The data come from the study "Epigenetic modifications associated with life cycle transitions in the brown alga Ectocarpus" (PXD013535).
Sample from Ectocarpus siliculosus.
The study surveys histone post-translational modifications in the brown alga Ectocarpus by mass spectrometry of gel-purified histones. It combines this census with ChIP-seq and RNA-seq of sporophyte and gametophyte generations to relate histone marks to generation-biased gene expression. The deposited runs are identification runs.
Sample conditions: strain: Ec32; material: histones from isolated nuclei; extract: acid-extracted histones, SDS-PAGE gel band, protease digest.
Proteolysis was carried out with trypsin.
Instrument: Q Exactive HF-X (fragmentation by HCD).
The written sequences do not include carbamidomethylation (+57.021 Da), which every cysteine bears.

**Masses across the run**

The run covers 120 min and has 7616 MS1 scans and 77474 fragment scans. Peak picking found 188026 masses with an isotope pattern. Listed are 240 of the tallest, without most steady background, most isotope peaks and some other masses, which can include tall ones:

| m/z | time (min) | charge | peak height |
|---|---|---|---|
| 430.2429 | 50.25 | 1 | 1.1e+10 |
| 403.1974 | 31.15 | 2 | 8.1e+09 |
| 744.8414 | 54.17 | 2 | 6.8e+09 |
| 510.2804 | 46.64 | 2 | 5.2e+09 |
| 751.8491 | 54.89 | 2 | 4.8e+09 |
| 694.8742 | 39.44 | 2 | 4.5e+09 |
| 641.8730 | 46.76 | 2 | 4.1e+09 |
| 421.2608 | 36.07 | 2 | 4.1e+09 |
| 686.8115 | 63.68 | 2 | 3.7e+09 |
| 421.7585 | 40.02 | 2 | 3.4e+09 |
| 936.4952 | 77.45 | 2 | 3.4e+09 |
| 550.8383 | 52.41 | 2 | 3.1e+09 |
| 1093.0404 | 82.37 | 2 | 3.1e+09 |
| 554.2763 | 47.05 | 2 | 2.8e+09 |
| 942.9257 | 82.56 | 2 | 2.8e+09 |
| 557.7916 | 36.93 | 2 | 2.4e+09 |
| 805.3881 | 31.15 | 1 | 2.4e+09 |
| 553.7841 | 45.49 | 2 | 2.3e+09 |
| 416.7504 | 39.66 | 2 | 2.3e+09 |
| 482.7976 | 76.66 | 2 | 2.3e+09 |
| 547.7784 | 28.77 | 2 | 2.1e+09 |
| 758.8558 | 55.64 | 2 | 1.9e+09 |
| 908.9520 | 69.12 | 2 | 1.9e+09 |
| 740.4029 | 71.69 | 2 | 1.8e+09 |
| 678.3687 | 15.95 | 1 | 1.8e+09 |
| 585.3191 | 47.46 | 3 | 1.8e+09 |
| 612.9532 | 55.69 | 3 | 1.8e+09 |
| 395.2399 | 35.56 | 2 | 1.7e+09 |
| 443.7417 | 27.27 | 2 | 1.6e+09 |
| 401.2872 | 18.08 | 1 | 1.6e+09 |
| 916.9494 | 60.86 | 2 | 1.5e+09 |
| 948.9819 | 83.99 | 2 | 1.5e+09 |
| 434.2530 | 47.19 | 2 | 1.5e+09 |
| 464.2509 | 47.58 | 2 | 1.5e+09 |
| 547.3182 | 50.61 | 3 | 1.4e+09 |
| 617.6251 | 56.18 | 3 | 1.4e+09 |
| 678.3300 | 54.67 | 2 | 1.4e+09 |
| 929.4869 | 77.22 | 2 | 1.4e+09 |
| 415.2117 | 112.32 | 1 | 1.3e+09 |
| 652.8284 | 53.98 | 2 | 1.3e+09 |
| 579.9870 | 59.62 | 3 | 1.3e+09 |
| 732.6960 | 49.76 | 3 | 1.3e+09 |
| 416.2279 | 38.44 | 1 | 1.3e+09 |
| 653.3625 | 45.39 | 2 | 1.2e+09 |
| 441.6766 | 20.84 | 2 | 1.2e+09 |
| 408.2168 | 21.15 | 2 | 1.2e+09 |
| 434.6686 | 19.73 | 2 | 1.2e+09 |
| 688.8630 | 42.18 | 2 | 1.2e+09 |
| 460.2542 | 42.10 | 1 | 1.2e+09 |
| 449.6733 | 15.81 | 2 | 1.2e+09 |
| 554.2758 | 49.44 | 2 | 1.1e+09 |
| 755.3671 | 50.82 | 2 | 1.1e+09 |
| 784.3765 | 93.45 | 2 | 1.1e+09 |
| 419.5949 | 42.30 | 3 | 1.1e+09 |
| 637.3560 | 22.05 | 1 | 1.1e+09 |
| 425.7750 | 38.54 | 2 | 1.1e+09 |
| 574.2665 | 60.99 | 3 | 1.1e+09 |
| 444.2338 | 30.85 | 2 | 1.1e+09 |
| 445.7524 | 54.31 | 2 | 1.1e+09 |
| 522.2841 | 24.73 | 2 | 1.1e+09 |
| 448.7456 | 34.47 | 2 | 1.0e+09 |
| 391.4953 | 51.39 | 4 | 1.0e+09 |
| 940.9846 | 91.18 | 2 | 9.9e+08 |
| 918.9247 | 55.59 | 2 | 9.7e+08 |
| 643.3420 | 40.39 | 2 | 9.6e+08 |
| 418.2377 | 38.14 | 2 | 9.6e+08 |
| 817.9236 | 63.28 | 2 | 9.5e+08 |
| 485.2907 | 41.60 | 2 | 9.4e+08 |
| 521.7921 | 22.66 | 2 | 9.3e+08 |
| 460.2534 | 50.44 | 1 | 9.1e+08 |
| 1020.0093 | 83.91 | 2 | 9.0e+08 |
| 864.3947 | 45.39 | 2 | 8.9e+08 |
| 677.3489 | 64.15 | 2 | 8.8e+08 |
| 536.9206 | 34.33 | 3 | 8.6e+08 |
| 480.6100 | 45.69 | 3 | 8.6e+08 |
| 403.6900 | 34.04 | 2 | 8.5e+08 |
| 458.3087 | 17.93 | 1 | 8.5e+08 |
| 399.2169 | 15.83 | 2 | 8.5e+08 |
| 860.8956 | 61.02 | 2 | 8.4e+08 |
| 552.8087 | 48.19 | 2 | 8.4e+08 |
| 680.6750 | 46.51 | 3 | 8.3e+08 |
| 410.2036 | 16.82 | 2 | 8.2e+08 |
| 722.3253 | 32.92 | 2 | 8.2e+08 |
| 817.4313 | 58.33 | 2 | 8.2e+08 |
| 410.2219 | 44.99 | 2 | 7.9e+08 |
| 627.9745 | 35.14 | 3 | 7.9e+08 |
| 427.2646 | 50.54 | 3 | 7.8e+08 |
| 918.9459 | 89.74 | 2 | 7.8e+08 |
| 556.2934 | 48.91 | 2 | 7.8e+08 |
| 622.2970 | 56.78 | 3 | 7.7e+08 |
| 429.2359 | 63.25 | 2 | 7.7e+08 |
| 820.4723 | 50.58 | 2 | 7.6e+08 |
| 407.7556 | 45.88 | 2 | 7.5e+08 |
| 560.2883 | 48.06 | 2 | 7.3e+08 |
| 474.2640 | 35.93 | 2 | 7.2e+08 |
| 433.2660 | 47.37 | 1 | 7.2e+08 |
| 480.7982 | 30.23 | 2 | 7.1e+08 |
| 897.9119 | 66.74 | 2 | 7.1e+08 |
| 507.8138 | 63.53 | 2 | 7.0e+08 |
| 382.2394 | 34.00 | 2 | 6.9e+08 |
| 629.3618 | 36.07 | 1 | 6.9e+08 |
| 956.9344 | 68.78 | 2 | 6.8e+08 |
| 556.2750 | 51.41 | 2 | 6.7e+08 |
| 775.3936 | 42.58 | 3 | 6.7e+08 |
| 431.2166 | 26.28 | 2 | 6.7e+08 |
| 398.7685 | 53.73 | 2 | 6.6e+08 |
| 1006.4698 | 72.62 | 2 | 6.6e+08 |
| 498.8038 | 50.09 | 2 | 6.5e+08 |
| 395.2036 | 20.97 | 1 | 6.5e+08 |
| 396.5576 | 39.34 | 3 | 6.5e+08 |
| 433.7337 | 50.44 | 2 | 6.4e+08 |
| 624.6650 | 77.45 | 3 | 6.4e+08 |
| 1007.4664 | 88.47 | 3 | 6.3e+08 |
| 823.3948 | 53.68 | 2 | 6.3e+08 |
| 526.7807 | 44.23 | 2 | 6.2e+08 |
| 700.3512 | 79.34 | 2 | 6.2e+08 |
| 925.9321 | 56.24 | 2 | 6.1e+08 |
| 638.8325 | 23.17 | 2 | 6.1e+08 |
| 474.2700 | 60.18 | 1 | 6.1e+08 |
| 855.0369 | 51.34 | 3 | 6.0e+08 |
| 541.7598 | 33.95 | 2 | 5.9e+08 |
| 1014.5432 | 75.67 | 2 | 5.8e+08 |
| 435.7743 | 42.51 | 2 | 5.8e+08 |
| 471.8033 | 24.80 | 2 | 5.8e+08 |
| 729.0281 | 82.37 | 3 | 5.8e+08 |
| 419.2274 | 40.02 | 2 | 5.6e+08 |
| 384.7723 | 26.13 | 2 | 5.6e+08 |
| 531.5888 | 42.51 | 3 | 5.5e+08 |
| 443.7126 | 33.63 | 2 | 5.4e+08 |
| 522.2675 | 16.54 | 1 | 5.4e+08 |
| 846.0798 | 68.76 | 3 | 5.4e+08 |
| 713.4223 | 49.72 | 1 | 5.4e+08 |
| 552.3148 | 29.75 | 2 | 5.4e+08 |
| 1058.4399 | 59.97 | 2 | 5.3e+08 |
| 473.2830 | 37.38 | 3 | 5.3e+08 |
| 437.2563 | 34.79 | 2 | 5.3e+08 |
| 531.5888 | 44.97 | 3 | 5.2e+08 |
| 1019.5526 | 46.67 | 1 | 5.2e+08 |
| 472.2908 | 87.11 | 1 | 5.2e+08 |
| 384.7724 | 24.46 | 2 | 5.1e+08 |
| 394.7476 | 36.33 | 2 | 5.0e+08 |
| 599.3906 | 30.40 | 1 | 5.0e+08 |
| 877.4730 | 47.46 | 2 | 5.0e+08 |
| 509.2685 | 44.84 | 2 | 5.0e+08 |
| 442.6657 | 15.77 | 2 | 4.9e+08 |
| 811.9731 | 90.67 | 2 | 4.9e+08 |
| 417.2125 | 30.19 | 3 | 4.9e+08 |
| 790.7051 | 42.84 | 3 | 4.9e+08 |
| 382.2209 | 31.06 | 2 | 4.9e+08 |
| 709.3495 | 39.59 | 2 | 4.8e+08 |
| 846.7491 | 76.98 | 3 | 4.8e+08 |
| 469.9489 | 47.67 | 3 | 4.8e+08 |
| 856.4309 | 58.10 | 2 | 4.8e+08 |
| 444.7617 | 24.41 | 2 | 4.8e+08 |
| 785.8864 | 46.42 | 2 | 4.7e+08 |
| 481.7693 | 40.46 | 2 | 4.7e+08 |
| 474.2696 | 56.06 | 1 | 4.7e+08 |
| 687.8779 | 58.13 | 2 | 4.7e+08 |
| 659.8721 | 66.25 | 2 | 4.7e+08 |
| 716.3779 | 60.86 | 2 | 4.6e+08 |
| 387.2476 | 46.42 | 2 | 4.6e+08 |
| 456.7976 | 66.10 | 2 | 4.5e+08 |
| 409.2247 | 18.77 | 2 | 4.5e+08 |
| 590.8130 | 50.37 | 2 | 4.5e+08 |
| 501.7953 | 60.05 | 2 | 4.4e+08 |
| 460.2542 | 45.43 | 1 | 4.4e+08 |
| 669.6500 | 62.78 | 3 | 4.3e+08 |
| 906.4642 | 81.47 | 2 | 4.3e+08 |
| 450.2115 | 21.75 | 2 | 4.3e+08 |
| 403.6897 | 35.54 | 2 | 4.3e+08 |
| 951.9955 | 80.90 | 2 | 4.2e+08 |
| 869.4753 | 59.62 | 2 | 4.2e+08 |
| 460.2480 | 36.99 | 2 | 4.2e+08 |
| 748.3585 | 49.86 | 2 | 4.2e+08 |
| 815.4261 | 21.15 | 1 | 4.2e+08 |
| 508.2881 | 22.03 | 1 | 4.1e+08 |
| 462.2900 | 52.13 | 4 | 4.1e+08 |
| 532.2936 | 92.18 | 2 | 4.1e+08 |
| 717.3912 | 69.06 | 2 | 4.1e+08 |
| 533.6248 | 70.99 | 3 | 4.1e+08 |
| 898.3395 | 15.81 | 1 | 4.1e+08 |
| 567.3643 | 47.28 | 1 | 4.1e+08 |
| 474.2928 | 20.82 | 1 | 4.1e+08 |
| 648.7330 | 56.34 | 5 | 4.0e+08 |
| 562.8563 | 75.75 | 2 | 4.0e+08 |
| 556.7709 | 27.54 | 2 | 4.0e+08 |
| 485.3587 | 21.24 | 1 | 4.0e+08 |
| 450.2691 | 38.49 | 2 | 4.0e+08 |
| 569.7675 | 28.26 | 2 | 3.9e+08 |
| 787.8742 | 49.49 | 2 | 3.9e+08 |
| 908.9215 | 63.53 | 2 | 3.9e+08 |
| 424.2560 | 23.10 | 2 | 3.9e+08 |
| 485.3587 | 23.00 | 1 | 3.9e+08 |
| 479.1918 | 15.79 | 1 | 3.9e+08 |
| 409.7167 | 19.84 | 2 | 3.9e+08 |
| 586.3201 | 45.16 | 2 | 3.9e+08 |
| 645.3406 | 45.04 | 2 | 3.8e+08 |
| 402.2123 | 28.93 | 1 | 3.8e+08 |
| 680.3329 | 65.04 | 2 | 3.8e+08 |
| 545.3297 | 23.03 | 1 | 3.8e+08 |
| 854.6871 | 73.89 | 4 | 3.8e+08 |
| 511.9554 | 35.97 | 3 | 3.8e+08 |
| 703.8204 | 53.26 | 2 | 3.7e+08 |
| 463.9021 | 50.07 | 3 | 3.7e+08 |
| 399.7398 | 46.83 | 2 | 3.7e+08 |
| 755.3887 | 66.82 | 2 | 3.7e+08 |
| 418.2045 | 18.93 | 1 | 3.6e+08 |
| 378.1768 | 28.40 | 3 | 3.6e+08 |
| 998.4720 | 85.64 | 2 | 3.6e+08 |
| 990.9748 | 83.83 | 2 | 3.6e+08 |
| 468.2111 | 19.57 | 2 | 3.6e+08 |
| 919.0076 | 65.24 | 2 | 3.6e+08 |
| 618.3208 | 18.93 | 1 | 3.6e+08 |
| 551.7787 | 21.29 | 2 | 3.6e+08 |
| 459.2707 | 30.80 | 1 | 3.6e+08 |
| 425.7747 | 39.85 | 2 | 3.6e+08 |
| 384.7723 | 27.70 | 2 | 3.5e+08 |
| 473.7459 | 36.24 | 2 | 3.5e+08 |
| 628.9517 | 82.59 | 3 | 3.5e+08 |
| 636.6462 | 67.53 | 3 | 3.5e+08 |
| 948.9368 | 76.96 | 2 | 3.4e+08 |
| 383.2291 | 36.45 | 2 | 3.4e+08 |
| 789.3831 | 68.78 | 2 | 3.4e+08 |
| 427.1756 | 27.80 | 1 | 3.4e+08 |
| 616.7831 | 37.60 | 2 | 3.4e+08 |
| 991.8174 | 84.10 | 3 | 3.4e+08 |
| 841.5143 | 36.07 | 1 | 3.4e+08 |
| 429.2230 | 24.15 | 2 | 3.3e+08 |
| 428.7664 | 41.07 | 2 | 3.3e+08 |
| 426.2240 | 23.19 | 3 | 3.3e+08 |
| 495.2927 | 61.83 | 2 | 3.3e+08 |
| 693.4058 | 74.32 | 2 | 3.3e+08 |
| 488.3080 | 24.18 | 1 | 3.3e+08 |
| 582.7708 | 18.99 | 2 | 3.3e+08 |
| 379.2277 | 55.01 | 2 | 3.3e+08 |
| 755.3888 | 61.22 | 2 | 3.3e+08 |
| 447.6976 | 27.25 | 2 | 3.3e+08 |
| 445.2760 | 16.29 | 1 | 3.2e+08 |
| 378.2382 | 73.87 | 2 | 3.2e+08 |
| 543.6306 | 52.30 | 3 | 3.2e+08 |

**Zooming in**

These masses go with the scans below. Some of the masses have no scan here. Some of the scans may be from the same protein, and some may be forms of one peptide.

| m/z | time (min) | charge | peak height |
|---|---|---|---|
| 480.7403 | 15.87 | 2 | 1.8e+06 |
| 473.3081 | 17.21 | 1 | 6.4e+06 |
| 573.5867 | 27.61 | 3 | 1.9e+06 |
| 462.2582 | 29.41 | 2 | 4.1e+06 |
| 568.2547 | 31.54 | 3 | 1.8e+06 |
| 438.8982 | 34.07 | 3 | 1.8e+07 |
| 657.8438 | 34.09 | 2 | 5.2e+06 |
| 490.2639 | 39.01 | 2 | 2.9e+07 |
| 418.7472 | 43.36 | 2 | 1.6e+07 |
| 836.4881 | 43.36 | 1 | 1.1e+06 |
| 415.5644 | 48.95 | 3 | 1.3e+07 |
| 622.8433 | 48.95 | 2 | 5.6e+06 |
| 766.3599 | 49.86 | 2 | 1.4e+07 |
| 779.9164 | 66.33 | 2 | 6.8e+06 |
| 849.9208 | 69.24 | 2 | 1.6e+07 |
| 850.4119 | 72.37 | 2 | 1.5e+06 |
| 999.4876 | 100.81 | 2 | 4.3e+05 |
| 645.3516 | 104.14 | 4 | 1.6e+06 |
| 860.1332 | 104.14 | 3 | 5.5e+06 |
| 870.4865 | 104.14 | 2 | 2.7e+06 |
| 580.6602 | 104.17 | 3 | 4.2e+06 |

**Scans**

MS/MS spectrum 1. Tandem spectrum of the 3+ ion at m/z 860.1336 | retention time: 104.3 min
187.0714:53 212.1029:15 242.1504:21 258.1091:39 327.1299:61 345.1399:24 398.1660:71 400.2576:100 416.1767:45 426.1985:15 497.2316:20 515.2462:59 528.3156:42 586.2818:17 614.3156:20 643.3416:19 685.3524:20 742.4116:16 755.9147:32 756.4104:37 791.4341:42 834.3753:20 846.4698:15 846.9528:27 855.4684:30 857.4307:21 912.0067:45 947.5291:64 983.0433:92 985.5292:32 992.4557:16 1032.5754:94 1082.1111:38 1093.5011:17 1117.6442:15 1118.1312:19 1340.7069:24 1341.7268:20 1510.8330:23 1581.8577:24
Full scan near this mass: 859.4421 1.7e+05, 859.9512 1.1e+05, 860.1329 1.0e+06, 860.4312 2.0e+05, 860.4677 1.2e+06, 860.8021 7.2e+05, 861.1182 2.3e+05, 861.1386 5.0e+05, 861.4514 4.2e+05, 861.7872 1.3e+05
Best candidate: DAASAVVAALQAGINQIKDVDGAPGVK [99%]
Source protein: Contains domains for prephenate dehydrogenase and nucleoside-diphosphate-sugar epimerases (TyrA/WcaG, D7FTF3)
Fragment annotation: 400.2576 y4; 528.3156 y6; 643.3416 y7; 742.4116 y8; 857.4307 y9; 985.5292 y10; 1340.7069 y13; 1510.8330 y15; 755.9147 y15++; 1581.8577 y16; 791.4341 y16++; 855.4684 y17++; 912.0067 y18++; 947.5291 y19++; 983.0433 y20++; 1032.5754 y21++; 1082.1111 y22++; 1117.6442 y23++; 187.0714 b2; 258.1091 b3; 345.1399 b4; 416.1767 b5; 515.2462 b6; 614.3156 b7; 685.3524 b8; 846.9528 y17-NH3++; 327.1299 b4-H2O; 398.1660 b5-H2O; 497.2316 b6-H2O; 242.1504 internal-LQ; 756.4104 y15++ isotope

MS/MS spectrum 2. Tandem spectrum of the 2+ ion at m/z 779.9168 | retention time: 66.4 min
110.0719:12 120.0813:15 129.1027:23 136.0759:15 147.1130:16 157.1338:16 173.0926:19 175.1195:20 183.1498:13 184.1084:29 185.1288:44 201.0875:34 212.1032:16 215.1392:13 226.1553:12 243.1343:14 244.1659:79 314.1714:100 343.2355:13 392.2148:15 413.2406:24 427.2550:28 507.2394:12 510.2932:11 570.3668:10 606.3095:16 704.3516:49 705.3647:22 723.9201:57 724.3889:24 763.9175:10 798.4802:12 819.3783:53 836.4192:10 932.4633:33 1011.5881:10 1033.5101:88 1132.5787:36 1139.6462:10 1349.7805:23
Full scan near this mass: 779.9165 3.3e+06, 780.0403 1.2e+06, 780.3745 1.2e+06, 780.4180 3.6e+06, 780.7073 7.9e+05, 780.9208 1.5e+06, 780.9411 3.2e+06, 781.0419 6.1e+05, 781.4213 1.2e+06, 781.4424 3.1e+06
Best candidate: IAELVTLDGGGCVVR [99%]
Source protein: Contains domains for prephenate dehydrogenase and nucleoside-diphosphate-sugar epimerases (TyrA/WcaG, D7FTF3)
Fragment annotation: 175.1195 y1; 704.3516 y7; 819.3783 y8; 932.4633 y9; 1033.5101 y10; 1132.5787 y11; 185.1288 b2; 314.1714 b3; 427.2550 b4; 157.1338 a2; 215.1392 internal-TL; 243.1343 internal-EL; 413.2406 internal-AELV
Apparently also in the isolation window: EALMTTVHAM(ox)TATQMVVDGTSK/3 at m/z 780.04, with 147.1130 y1; 201.0875 b2; 392.2148 y4; 507.2394 y5; 606.3095 y6; 836.4192 y8

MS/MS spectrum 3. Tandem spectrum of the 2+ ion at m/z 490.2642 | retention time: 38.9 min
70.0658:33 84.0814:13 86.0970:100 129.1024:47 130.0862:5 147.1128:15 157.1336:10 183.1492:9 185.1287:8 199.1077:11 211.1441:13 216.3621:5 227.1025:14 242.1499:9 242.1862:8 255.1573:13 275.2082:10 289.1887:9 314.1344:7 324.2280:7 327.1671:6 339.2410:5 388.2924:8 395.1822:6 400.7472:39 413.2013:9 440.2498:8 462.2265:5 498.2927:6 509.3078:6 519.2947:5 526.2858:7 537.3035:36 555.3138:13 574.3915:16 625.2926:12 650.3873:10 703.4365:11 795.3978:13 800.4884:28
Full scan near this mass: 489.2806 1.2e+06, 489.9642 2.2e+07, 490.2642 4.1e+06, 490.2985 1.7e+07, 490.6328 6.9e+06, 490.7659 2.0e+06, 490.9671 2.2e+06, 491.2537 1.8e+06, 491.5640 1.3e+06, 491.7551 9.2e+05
Best candidate: LAGLYSAER [99%]
Source protein: Contains domains for prephenate dehydrogenase and nucleoside-diphosphate-sugar epimerases (TyrA/WcaG, D7FTF3)
Fragment annotation: 462.2265 y4; 625.2926 y5; 795.3978 y7; 185.1287 b2; 242.1499 b3; 157.1336 a2; 86.0970 L/I immonium
Apparently also in the isolation window: ESKPIIPESVLKK/3 at m/z 489.96, with 147.1128 y1; 275.2082 y2; 388.2924 y3; 555.3138 b5; 574.3915 y5; 703.4365 y6; 800.4884 y7

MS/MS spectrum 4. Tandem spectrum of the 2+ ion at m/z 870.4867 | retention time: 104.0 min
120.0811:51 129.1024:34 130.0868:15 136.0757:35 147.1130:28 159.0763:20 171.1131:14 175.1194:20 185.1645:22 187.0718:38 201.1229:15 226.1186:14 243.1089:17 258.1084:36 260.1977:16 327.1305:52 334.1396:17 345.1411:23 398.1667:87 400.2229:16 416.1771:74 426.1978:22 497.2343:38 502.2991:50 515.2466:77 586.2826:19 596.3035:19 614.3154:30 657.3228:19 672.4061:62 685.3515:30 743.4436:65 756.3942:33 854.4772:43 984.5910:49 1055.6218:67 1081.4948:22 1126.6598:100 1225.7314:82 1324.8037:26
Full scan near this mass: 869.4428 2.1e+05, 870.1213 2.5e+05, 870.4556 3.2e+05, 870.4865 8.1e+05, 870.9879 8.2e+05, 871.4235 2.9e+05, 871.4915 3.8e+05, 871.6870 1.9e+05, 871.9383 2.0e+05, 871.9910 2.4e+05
Against scan 1, this peptide measures about 838.42 Da lighter. Shared peaks include that scan's b2, b3, b4, b5, b6, b7 and b8. Shifted by that mass: that scan's y10 to 147.1130 (y1 here), y13 to 502.2991 (y4 here), y15 to 672.4061 (y6 here), y16 to 743.4436 (y7 here).
Best candidate: DAASAVVAALQAGINQIK [99%]
Source protein: Contains domains for prephenate dehydrogenase and nucleoside-diphosphate-sugar epimerases (TyrA/WcaG, D7FTF3)
Fragment annotation: 147.1130 y1; 260.1977 y2; 502.2991 y4; 672.4061 y6; 743.4436 y7; 984.5910 y9; 1055.6218 y10; 1126.6598 y11; 1225.7314 y12; 1324.8037 y13; 187.0718 b2; 258.1084 b3; 345.1411 b4; 416.1771 b5; 515.2466 b6; 614.3154 b7; 685.3515 b8; 756.3942 b9; 129.1024 y1-H2O; 130.0868 y1-NH3; 854.4772 y8-NH3; 327.1305 b4-H2O; 398.1667 b5-H2O; 497.2343 b6-H2O; 596.3035 b7-H2O; 159.0763 a2; 171.1131 internal-AV; 243.1089 internal-NQ

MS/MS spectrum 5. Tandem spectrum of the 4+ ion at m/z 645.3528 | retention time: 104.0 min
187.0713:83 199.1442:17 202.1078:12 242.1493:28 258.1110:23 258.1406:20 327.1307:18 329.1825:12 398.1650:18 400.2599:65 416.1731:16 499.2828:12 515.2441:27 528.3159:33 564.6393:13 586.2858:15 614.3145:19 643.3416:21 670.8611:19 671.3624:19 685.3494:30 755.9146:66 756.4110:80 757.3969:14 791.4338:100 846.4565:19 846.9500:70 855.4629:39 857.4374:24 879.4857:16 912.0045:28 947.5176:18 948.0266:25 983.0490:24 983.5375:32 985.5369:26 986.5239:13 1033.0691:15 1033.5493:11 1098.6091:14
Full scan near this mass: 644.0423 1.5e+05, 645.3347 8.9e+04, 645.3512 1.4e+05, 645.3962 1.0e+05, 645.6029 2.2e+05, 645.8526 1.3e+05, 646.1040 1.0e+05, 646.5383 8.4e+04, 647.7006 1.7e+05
Same neutral mass as scan 1, in a different charge state and at about the same time. Shared peaks include that scan's y9, y10, y15++, y16++, y17++, y18++, y19++ and y20++.
Best candidate: DAASAVVAALQAGINQIKDVDGAPGVK [99%]
Source protein: Contains domains for prephenate dehydrogenase and nucleoside-diphosphate-sugar epimerases (TyrA/WcaG, D7FTF3)
Fragment annotation: 400.2599 y4; 528.3159 y6; 643.3416 y7; 857.4374 y9; 985.5369 y10; 329.1825 y10+++; 1098.6091 y11; 670.8611 y13++; 755.9146 y15++; 791.4338 y16++; 855.4629 y17++; 912.0045 y18++; 947.5176 y19++; 983.0490 y20++; 187.0713 b2; 258.1110 b3; 416.1731 b5; 515.2441 b6; 614.3145 b7; 685.3494 b8; 846.4565 y17-H2O++; 846.9500 y17-NH3++; 327.1307 b4-H2O; 398.1650 b5-H2O; 199.1442 internal-VV; 242.1493 internal-LQ; 671.3624 y13++ isotope; 756.4110 y15++ isotope; 948.0266 y19++ isotope

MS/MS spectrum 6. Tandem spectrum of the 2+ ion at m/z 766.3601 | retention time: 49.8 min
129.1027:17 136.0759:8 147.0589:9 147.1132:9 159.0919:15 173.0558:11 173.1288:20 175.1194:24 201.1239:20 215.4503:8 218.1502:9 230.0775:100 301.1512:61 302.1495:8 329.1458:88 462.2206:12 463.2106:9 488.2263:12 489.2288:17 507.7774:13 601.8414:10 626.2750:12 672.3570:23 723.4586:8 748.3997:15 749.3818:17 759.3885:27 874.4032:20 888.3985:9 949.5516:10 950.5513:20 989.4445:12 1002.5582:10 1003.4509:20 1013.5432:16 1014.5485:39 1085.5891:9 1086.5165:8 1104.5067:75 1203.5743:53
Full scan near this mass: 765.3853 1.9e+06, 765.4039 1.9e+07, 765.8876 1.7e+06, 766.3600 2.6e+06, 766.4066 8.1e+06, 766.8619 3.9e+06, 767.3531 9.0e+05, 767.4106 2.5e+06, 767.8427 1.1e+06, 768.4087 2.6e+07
Best candidate: DGGVVTEDSPIDEAK [99%]
Source protein: Contains domains for prephenate dehydrogenase and nucleoside-diphosphate-sugar epimerases (TyrA/WcaG, D7FTF3)
Fragment annotation: 147.1132 y1; 218.1502 y2; 462.2206 y4; 672.3570 y6; 759.3885 y7; 1003.4509 y9; 1104.5067 y10; 1203.5743 y11; 173.0558 b2; 230.0775 b3; 329.1458 b4; 129.1027 y1-H2O; 201.1239 y2-NH3; 301.1512 a4

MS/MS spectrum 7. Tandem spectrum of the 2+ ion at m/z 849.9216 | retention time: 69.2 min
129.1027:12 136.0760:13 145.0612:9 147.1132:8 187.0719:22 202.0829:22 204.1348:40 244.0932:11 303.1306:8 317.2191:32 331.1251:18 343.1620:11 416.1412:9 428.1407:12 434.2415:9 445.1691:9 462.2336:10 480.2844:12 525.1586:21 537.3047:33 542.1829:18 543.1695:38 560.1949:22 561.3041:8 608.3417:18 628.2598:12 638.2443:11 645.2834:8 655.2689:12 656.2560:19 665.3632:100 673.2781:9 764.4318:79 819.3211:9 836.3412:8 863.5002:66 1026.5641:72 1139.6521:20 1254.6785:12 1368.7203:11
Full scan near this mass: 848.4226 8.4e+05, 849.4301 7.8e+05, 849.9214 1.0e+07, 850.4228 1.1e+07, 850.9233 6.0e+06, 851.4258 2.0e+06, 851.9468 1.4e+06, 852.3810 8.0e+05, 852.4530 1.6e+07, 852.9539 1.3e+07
Best candidate: SGGENDLYVVGAGYLGK [99%]
Source protein: Contains domains for prephenate dehydrogenase and nucleoside-diphosphate-sugar epimerases (TyrA/WcaG, D7FTF3)
Fragment annotation: 147.1132 y1; 204.1348 y2; 317.2191 y3; 480.2844 y4; 537.3047 y5; 608.3417 y6; 665.3632 y7; 764.4318 y8; 863.5002 y9; 1026.5641 y10; 1139.6521 y11; 1254.6785 y12; 1368.7203 y13; 145.0612 b2; 202.0829 b3; 331.1251 b4; 445.1691 b5; 560.1949 b6; 673.2781 b7; 836.3412 b8; 129.1027 y1-H2O; 428.1407 b5-NH3; 542.1829 b6-H2O; 543.1695 b6-NH3; 655.2689 b7-H2O; 656.2560 b7-NH3; 819.3211 b8-NH3; 303.1306 a4; 645.2834 a7; 187.0719 internal-GE; 244.0932 internal-EN; 343.1620 internal-NDL; 416.1412 internal-GEND; 136.0760 Y immonium

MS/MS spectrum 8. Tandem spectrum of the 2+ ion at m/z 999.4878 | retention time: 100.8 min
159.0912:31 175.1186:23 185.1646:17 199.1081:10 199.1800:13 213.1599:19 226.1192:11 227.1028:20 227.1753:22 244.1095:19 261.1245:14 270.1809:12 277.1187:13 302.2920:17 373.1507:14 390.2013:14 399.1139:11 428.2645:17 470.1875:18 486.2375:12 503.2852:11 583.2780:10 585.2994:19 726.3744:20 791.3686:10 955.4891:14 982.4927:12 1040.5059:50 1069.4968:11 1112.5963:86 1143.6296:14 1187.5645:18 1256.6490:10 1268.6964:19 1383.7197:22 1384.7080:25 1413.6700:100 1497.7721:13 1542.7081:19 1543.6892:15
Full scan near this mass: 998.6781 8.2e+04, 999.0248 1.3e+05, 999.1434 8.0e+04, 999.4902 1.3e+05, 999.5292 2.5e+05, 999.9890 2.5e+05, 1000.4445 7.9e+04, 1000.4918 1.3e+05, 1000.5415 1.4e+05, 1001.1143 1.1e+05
Best candidate: VLGWEPEFPSIEEYFR [90%]
Source protein: Contains domains for prephenate dehydrogenase and nucleoside-diphosphate-sugar epimerases (TyrA/WcaG, D7FTF3)
Fragment annotation: 175.1186 y1; 1040.5059 y8; 1187.5645 y9; 1413.6700 y11; 1542.7081 y12; 213.1599 b2; 270.1809 b3; 585.2994 b5; 185.1646 a2; 373.1507 internal-GWE; 486.2375 internal-LGWE; 159.0912 W immonium

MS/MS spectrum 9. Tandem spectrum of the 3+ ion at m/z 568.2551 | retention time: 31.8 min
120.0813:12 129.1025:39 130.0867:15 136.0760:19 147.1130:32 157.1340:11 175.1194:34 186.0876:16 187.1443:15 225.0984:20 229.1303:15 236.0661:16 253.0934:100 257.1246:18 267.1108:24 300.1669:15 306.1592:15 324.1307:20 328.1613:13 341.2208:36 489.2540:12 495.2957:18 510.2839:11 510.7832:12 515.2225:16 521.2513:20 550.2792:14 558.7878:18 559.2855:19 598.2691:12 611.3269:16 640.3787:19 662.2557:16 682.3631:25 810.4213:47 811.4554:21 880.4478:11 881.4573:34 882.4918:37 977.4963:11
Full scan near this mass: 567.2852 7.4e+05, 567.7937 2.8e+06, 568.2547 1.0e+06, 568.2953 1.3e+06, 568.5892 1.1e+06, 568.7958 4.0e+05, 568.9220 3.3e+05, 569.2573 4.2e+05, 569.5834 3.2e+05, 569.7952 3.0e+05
Best candidate: HETFM(ox)PPGM(ox)THVMR [85%] / HETFM(ox)PPGMTHVM(ox)R [5%]
Same sequence; the site is what is uncertain.
Source protein: Contains domains for prephenate dehydrogenase and nucleoside-diphosphate-sugar epimerases (TyrA/WcaG, D7FTF3)
Fragment annotation, assuming the first: 175.1194 y1; 306.1592 y2; 521.2513 y9++; 267.1108 b2; 515.2225 b4; 662.2557 b5; 880.4478 y8-CH4SO; 977.4963 y9-CH4SO; 489.2540 y9-CH4SO++; 120.0813 F immonium

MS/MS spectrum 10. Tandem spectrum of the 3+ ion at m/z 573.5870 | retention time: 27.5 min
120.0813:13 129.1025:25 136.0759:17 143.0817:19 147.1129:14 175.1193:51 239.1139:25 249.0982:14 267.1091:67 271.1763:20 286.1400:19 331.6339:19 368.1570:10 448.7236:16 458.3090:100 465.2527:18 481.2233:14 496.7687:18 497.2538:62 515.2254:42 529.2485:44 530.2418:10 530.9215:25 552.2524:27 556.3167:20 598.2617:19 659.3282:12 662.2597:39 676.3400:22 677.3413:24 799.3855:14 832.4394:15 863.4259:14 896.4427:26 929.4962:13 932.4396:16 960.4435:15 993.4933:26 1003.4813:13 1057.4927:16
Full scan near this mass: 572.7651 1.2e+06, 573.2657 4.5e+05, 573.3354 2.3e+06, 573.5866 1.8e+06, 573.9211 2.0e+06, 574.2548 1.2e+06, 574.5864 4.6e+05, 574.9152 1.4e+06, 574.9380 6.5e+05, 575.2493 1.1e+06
Best candidate: HETFM(ox)PPGM(diox)THVMR [25%] / HETFM(ox)PPGMTHVM(diox)R [15%]
Same sequence; the site is what is uncertain.
Source protein: Contains domains for prephenate dehydrogenase and nucleoside-diphosphate-sugar epimerases (TyrA/WcaG, D7FTF3), if the peptide is right
Fragment annotation, assuming the first: 175.1193 y1; 960.4435 y8; 1057.4927 y9; 529.2485 y9++; 267.1091 b2; 368.1570 b3; 515.2254 b4; 662.2597 b5; 331.6339 b5++; 249.0982 b2-H2O; 598.2617 b5-CH4SO; 239.1139 a2; 552.2524 precursor-CH4SO+++; 120.0813 F immonium

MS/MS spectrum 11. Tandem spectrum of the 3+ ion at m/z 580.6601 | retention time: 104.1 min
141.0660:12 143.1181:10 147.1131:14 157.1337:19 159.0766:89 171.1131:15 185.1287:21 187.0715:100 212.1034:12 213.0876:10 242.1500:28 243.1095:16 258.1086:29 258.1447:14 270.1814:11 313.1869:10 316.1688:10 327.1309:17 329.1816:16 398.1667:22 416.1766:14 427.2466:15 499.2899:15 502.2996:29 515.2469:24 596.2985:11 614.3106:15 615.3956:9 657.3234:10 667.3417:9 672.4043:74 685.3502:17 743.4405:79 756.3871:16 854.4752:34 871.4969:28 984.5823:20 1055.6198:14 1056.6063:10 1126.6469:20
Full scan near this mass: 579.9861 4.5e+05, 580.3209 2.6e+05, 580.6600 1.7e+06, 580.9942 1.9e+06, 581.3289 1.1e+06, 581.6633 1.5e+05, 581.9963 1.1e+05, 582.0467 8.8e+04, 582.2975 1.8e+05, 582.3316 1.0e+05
The same neutral mass as scan 4, in a different charge state and at about the same time. Shared peaks include scan 4's b9, y1, y4, y6, y7, y9, y10 and y11.
Best candidate: DAASAVVAALQAGINQIK [99%]
Source protein: Contains domains for prephenate dehydrogenase and nucleoside-diphosphate-sugar epimerases (TyrA/WcaG, D7FTF3)
Fragment annotation: 147.1131 y1; 502.2996 y4; 672.4043 y6; 743.4405 y7; 871.4969 y8; 984.5823 y9; 1055.6198 y10; 1126.6469 y11; 187.0715 b2; 258.1086 b3; 416.1766 b5; 515.2469 b6; 614.3106 b7; 685.3502 b8; 756.3871 b9; 854.4752 y8-NH3; 327.1309 b4-H2O; 398.1667 b5-H2O; 596.2985 b7-H2O; 667.3417 b8-H2O; 159.0766 a2; 143.1181 internal-AV-CO; 157.1337 internal-AL-CO; 171.1131 internal-AV; 185.1287 internal-AL; 242.1500 internal-LQ; 243.1095 internal-NQ; 258.1447 internal-SAV; 270.1814 internal-AVV; 313.1869 internal-ALQ; 329.1816 internal-ASAV

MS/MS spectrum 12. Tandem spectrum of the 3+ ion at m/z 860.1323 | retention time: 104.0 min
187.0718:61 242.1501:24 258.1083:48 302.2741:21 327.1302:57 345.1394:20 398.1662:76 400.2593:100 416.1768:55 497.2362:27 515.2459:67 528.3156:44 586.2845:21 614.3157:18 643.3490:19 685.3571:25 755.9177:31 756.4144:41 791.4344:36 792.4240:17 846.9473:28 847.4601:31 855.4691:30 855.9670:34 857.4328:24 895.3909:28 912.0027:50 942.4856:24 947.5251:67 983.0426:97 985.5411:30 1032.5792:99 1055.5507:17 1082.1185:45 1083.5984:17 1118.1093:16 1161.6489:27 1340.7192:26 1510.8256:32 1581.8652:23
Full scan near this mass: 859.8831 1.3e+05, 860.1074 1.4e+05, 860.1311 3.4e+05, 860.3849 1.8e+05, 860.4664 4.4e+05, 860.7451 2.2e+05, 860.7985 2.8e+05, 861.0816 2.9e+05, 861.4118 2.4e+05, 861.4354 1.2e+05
Same precursor as scan 1 and at about the same time. Shared peaks include scan 1's y16, y16++, y17++, y18++, y19++, y20++, y21++ and y22++.
Best candidate: DAASAVVAALQAGINQIKDVDGAPGVK [99%]
Source protein: Contains domains for prephenate dehydrogenase and nucleoside-diphosphate-sugar epimerases (TyrA/WcaG, D7FTF3)
Fragment annotation: 400.2593 y4; 528.3156 y6; 643.3490 y7; 857.4328 y9; 985.5411 y10; 1340.7192 y13; 1510.8256 y15; 755.9177 y15++; 1581.8652 y16; 791.4344 y16++; 855.4691 y17++; 912.0027 y18++; 947.5251 y19++; 983.0426 y20++; 1032.5792 y21++; 1082.1185 y22++; 187.0718 b2; 258.1083 b3; 345.1394 b4; 416.1768 b5; 515.2459 b6; 614.3157 b7; 685.3571 b8; 846.9473 y17-NH3++; 327.1302 b4-H2O; 398.1662 b5-H2O; 497.2362 b6-H2O; 242.1501 internal-LQ; 756.4144 y15++ isotope; 855.9670 y17++ isotope

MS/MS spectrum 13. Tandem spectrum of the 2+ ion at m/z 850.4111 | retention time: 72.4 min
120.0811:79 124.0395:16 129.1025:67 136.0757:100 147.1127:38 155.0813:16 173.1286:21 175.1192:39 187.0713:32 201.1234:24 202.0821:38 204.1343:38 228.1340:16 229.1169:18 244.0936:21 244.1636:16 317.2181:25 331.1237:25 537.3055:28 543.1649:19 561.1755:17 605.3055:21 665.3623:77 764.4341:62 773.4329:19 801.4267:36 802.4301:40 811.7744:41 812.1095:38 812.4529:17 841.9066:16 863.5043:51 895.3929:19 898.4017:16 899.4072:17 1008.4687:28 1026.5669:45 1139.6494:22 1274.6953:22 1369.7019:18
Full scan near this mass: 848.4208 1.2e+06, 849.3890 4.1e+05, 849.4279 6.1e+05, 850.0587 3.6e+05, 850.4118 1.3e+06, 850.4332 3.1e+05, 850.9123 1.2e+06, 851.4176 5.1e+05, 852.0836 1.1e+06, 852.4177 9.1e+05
Compared with scan 7, the neutral mass is about 0.98 Da heavier. Recurring here: scan 7's y2, y3, y5, y7, y8, y9, y10 and y11. Shifted by that mass: scan 7's b6 to 561.1755, y13 to 1369.7019.
Best candidate: SGGEN(deam)DLYVVGAGYLGK [98%]
Source protein: Contains domains for prephenate dehydrogenase and nucleoside-diphosphate-sugar epimerases (TyrA/WcaG, D7FTF3)
Fragment annotation: 147.1127 y1; 204.1343 y2; 317.2181 y3; 537.3055 y5; 665.3623 y7; 764.4341 y8; 863.5043 y9; 1026.5669 y10; 1139.6494 y11; 1369.7019 y13; 202.0821 b3; 331.1237 b4; 561.1755 b6; 129.1025 y1-H2O; 543.1649 b6-H2O; 841.9066 precursor-NH3++; 187.0713 internal-GE; 201.1234 internal-DL-CO; 228.1340 internal-VGA; 229.1169 internal-DL; 244.0936 internal-GGE; 136.0757 Y immonium

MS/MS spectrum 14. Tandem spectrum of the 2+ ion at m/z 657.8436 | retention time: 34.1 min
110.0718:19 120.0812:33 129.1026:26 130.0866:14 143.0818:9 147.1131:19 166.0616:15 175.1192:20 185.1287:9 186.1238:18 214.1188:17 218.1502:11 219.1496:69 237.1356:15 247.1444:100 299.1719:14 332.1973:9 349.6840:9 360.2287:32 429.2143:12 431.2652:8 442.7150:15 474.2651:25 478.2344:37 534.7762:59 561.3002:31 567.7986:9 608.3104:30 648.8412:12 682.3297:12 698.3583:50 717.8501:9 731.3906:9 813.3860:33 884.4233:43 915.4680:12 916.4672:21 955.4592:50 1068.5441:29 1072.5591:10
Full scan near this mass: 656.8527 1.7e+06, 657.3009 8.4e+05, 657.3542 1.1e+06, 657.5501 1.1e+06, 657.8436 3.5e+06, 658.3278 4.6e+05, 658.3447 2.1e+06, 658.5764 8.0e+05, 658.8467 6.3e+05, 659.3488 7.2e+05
Best candidate: VFLAADHSPTTR [99%]
Source protein: Contains domains for prephenate dehydrogenase and nucleoside-diphosphate-sugar epimerases (TyrA/WcaG, D7FTF3)
Fragment annotation: 175.1192 y1; 474.2651 y4; 561.3002 y5; 698.3583 y6; 349.6840 y6++; 813.3860 y7; 884.4233 y8; 442.7150 y8++; 955.4592 y9; 478.2344 y9++; 1068.5441 y10; 534.7762 y10++; 608.3104 y11++; 247.1444 b2; 360.2287 b3; 431.2652 b4; 219.1496 a2; 648.8412 precursor-H2O++; 143.0818 internal-AA; 185.1287 internal-LA; 332.1973 internal-FLA; 110.0718 H immonium; 120.0812 F immonium

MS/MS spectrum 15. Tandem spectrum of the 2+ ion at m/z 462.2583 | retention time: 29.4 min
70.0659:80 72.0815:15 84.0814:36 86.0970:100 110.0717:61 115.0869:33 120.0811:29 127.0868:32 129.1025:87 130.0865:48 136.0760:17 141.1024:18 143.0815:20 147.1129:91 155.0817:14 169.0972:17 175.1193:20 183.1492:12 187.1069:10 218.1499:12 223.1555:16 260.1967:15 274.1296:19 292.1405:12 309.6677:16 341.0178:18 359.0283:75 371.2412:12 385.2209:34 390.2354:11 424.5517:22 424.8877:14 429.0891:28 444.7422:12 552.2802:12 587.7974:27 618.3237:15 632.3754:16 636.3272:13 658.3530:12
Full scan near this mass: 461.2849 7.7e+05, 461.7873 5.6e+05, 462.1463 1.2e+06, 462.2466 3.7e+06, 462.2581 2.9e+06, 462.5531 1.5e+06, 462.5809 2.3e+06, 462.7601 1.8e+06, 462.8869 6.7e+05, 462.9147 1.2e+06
Best candidate: GPHSVWLK [99%]
Source protein: Contains domains for prephenate dehydrogenase and nucleoside-diphosphate-sugar epimerases (TyrA/WcaG, D7FTF3)
Fragment annotation: 147.1129 y1; 260.1967 y2; 632.3754 y5; 385.2209 y6++; 155.0817 b2; 292.1405 b3; 129.1025 y1-H2O; 130.0865 y1-NH3; 274.1296 b3-H2O; 127.0868 a2; 169.0972 internal-SV-H2O; 187.1069 internal-SV; 70.0659 P immonium; 72.0815 V immonium; 84.0814 K-NH3 immonium; 86.0970 L/I immonium; 110.0717 H immonium

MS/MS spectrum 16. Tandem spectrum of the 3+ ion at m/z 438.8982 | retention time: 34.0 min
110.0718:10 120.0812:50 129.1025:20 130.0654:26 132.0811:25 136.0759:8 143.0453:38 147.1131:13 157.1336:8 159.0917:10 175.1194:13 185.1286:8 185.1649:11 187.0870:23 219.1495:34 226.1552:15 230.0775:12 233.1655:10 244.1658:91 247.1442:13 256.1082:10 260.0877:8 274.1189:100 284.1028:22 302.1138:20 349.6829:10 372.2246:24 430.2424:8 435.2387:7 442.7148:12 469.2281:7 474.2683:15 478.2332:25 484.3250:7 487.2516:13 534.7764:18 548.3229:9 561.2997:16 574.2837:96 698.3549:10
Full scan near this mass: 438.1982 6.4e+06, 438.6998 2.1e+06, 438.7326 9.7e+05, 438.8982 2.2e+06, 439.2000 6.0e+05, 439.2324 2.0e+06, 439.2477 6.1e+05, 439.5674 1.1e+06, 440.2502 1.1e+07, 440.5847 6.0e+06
Same neutral mass as scan 14, in a different charge state and at about the same time. Recurring here: scan 14's y1, y4, y5, y6, y6++, y8++, y9++ and y10++.
Best candidate: VFLAADHSPTTR [99%]
Source protein: Contains domains for prephenate dehydrogenase and nucleoside-diphosphate-sugar epimerases (TyrA/WcaG, D7FTF3)
Fragment annotation: 175.1194 y1; 474.2683 y4; 561.2997 y5; 698.3549 y6; 349.6829 y6++; 442.7148 y8++; 478.2332 y9++; 534.7764 y10++; 247.1442 b2; 469.2281 y9-H2O++; 219.1495 a2; 110.0718 H immonium; 120.0812 F immonium

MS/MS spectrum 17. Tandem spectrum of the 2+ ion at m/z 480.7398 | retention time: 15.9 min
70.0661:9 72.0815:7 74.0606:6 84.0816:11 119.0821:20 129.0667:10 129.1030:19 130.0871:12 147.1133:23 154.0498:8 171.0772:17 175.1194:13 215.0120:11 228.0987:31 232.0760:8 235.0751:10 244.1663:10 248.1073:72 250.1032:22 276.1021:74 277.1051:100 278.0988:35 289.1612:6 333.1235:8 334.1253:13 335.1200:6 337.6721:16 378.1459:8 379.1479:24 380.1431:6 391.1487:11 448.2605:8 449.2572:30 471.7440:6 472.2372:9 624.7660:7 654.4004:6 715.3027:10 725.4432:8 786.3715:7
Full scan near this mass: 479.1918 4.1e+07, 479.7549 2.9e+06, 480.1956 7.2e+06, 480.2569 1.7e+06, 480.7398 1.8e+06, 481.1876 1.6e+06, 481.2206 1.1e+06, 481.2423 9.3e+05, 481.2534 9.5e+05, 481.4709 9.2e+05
Best candidate: NREEEGVK [90%]
Source protein: Contains domains for prephenate dehydrogenase and nucleoside-diphosphate-sugar epimerases (TyrA/WcaG, D7FTF3)
Fragment annotation: 147.1133 y1; 715.3027 b6; 129.1030 y1-H2O; 130.0871 y1-NH3; 471.7440 precursor-H2O++; 72.0815 V immonium; 84.0816 K-NH3 immonium

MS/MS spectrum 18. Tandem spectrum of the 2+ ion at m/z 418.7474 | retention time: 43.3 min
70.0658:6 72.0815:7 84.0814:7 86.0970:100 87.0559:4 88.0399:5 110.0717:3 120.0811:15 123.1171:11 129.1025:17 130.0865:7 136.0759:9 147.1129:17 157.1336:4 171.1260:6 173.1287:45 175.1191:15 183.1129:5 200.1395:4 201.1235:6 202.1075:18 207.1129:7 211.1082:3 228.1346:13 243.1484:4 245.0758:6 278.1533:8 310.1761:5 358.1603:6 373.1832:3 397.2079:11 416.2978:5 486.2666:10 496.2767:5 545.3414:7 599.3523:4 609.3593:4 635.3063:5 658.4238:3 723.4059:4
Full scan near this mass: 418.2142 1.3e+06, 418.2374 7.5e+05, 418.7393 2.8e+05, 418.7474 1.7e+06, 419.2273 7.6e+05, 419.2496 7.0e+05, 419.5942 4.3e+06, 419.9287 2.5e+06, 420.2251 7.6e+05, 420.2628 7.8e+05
Best candidate: INLVSYK [99%]
Source protein: Contains domains for prephenate dehydrogenase and nucleoside-diphosphate-sugar epimerases (TyrA/WcaG, D7FTF3)
Fragment annotation: 147.1129 y1; 310.1761 y2; 397.2079 y3; 496.2767 y4; 609.3593 y5; 723.4059 y6; 228.1346 b2; 129.1025 y1-H2O; 130.0865 y1-NH3; 211.1082 b2-NH3; 200.1395 a2; 72.0815 V immonium; 84.0814 K-NH3 immonium; 86.0970 L/I immonium; 87.0559 N immonium; 136.0759 Y immonium
Apparently also in the isolation window: RDTLLLELKR/3 at m/z 419.59, with 175.1191 y1; 373.1832 b3; 416.2978 y3; 486.2666 b4; 545.3414 y4; 599.3523 b5; 658.4238 y5

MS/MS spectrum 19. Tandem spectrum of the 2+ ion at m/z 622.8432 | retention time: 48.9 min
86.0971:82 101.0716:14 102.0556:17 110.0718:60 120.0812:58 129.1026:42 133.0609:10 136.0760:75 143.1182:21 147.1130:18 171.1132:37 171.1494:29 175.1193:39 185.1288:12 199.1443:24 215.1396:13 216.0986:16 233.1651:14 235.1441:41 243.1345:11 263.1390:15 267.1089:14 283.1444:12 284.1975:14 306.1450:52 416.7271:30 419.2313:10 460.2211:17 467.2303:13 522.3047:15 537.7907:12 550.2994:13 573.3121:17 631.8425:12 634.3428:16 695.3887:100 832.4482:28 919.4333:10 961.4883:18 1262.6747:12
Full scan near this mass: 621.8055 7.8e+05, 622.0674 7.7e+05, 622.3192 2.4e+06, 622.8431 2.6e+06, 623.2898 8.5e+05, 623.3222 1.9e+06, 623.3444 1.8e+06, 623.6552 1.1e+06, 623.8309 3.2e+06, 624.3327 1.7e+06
Best candidate: VALEHPIYFR [99%]
Source protein: Contains domains for prephenate dehydrogenase and nucleoside-diphosphate-sugar epimerases (TyrA/WcaG, D7FTF3)
Fragment annotation: 175.1193 y1; 695.3887 y5; 832.4482 y6; 416.7271 y6++; 961.4883 y7; 537.7907 y8++; 573.3121 y9++; 171.1132 b2; 284.1975 b3; 550.2994 b5; 143.1182 a2; 522.3047 a5; 185.1288 internal-AL; 215.1396 internal-LE-CO; 243.1345 internal-LE; 267.1089 internal-EH; 86.0971 L/I immonium; 102.0556 E immonium; 110.0718 H immonium; 120.0812 F immonium; 136.0760 Y immonium

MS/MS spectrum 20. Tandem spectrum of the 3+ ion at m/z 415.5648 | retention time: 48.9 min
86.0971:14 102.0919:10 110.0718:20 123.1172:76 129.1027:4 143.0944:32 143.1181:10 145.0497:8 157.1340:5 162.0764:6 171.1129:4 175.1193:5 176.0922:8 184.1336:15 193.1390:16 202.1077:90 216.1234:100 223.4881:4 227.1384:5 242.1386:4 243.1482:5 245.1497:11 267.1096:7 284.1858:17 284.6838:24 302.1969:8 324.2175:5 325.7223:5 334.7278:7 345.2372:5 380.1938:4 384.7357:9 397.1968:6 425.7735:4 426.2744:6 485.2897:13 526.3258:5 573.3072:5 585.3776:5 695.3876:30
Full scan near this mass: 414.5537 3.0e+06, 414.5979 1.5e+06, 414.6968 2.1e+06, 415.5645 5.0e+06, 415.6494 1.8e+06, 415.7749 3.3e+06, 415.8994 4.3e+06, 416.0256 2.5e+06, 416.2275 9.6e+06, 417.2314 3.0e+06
The same neutral mass as scan 19, in a different charge state and at about the same time. Shared peaks include that scan's b2, y1, y5 and y9++.
Best candidate: VALEHPIYFR [90%]
Source protein: Contains domains for prephenate dehydrogenase and nucleoside-diphosphate-sugar epimerases (TyrA/WcaG, D7FTF3)
Fragment annotation: 175.1193 y1; 695.3876 y5; 573.3072 y9++; 171.1129 b2; 143.1181 a2; 86.0971 L/I immonium; 110.0718 H immonium

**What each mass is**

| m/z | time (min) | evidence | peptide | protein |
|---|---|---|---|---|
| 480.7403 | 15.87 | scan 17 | NREEEGVK | TyrA/WcaG |
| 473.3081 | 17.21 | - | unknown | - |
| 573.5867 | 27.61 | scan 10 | HETFM(ox)PPGM(diox)THVMR (only a guess) | TyrA/WcaG, if the peptide is right |
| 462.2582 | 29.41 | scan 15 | GPHSVWLK | TyrA/WcaG |
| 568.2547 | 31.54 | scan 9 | HETFM(ox)PPGM(ox)THVMR (site uncertain) | TyrA/WcaG |
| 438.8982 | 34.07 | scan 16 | VFLAADHSPTTR | TyrA/WcaG |
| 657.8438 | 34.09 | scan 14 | VFLAADHSPTTR | TyrA/WcaG |
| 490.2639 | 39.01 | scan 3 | LAGLYSAER | TyrA/WcaG |
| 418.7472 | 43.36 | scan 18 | INLVSYK | TyrA/WcaG |
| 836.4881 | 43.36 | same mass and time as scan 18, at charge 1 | INLVSYK | TyrA/WcaG |
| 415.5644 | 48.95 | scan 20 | VALEHPIYFR | TyrA/WcaG |
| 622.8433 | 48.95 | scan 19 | VALEHPIYFR | TyrA/WcaG |
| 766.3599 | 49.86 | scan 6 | DGGVVTEDSPIDEAK | TyrA/WcaG |
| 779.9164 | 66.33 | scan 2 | IAELVTLDGGGCVVR | TyrA/WcaG |
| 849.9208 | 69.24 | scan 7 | SGGENDLYVVGAGYLGK | TyrA/WcaG |
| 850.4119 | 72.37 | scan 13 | SGGEN(deam)DLYVVGAGYLGK | TyrA/WcaG |
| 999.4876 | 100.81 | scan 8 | VLGWEPEFPSIEEYFR | TyrA/WcaG |
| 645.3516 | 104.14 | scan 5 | DAASAVVAALQAGINQIKDVDGAPGVK | TyrA/WcaG |
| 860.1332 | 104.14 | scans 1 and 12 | DAASAVVAALQAGINQIKDVDGAPGVK | TyrA/WcaG |
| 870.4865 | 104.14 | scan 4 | DAASAVVAALQAGINQIK | TyrA/WcaG |
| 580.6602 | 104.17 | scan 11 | DAASAVVAALQAGINQIK | TyrA/WcaG |

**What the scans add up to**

- Scans 1, 2, 3, 4, 5, 6, 7, 8, 9, 11, 12, 13, 14, 15, 16, 17, 18, 19 and 20: 13 peptides of Contains domains for prephenate dehydrogenase and nucleoside-diphosphate-sugar epimerases (TyrA/WcaG, D7FTF3). These scans cover residues 2-18, 43-56, 58-65, 112-126, 133-164, 170-203, 206-217, 223-232 and 264-279 of its 306 residues. Scan 10 may belong here too.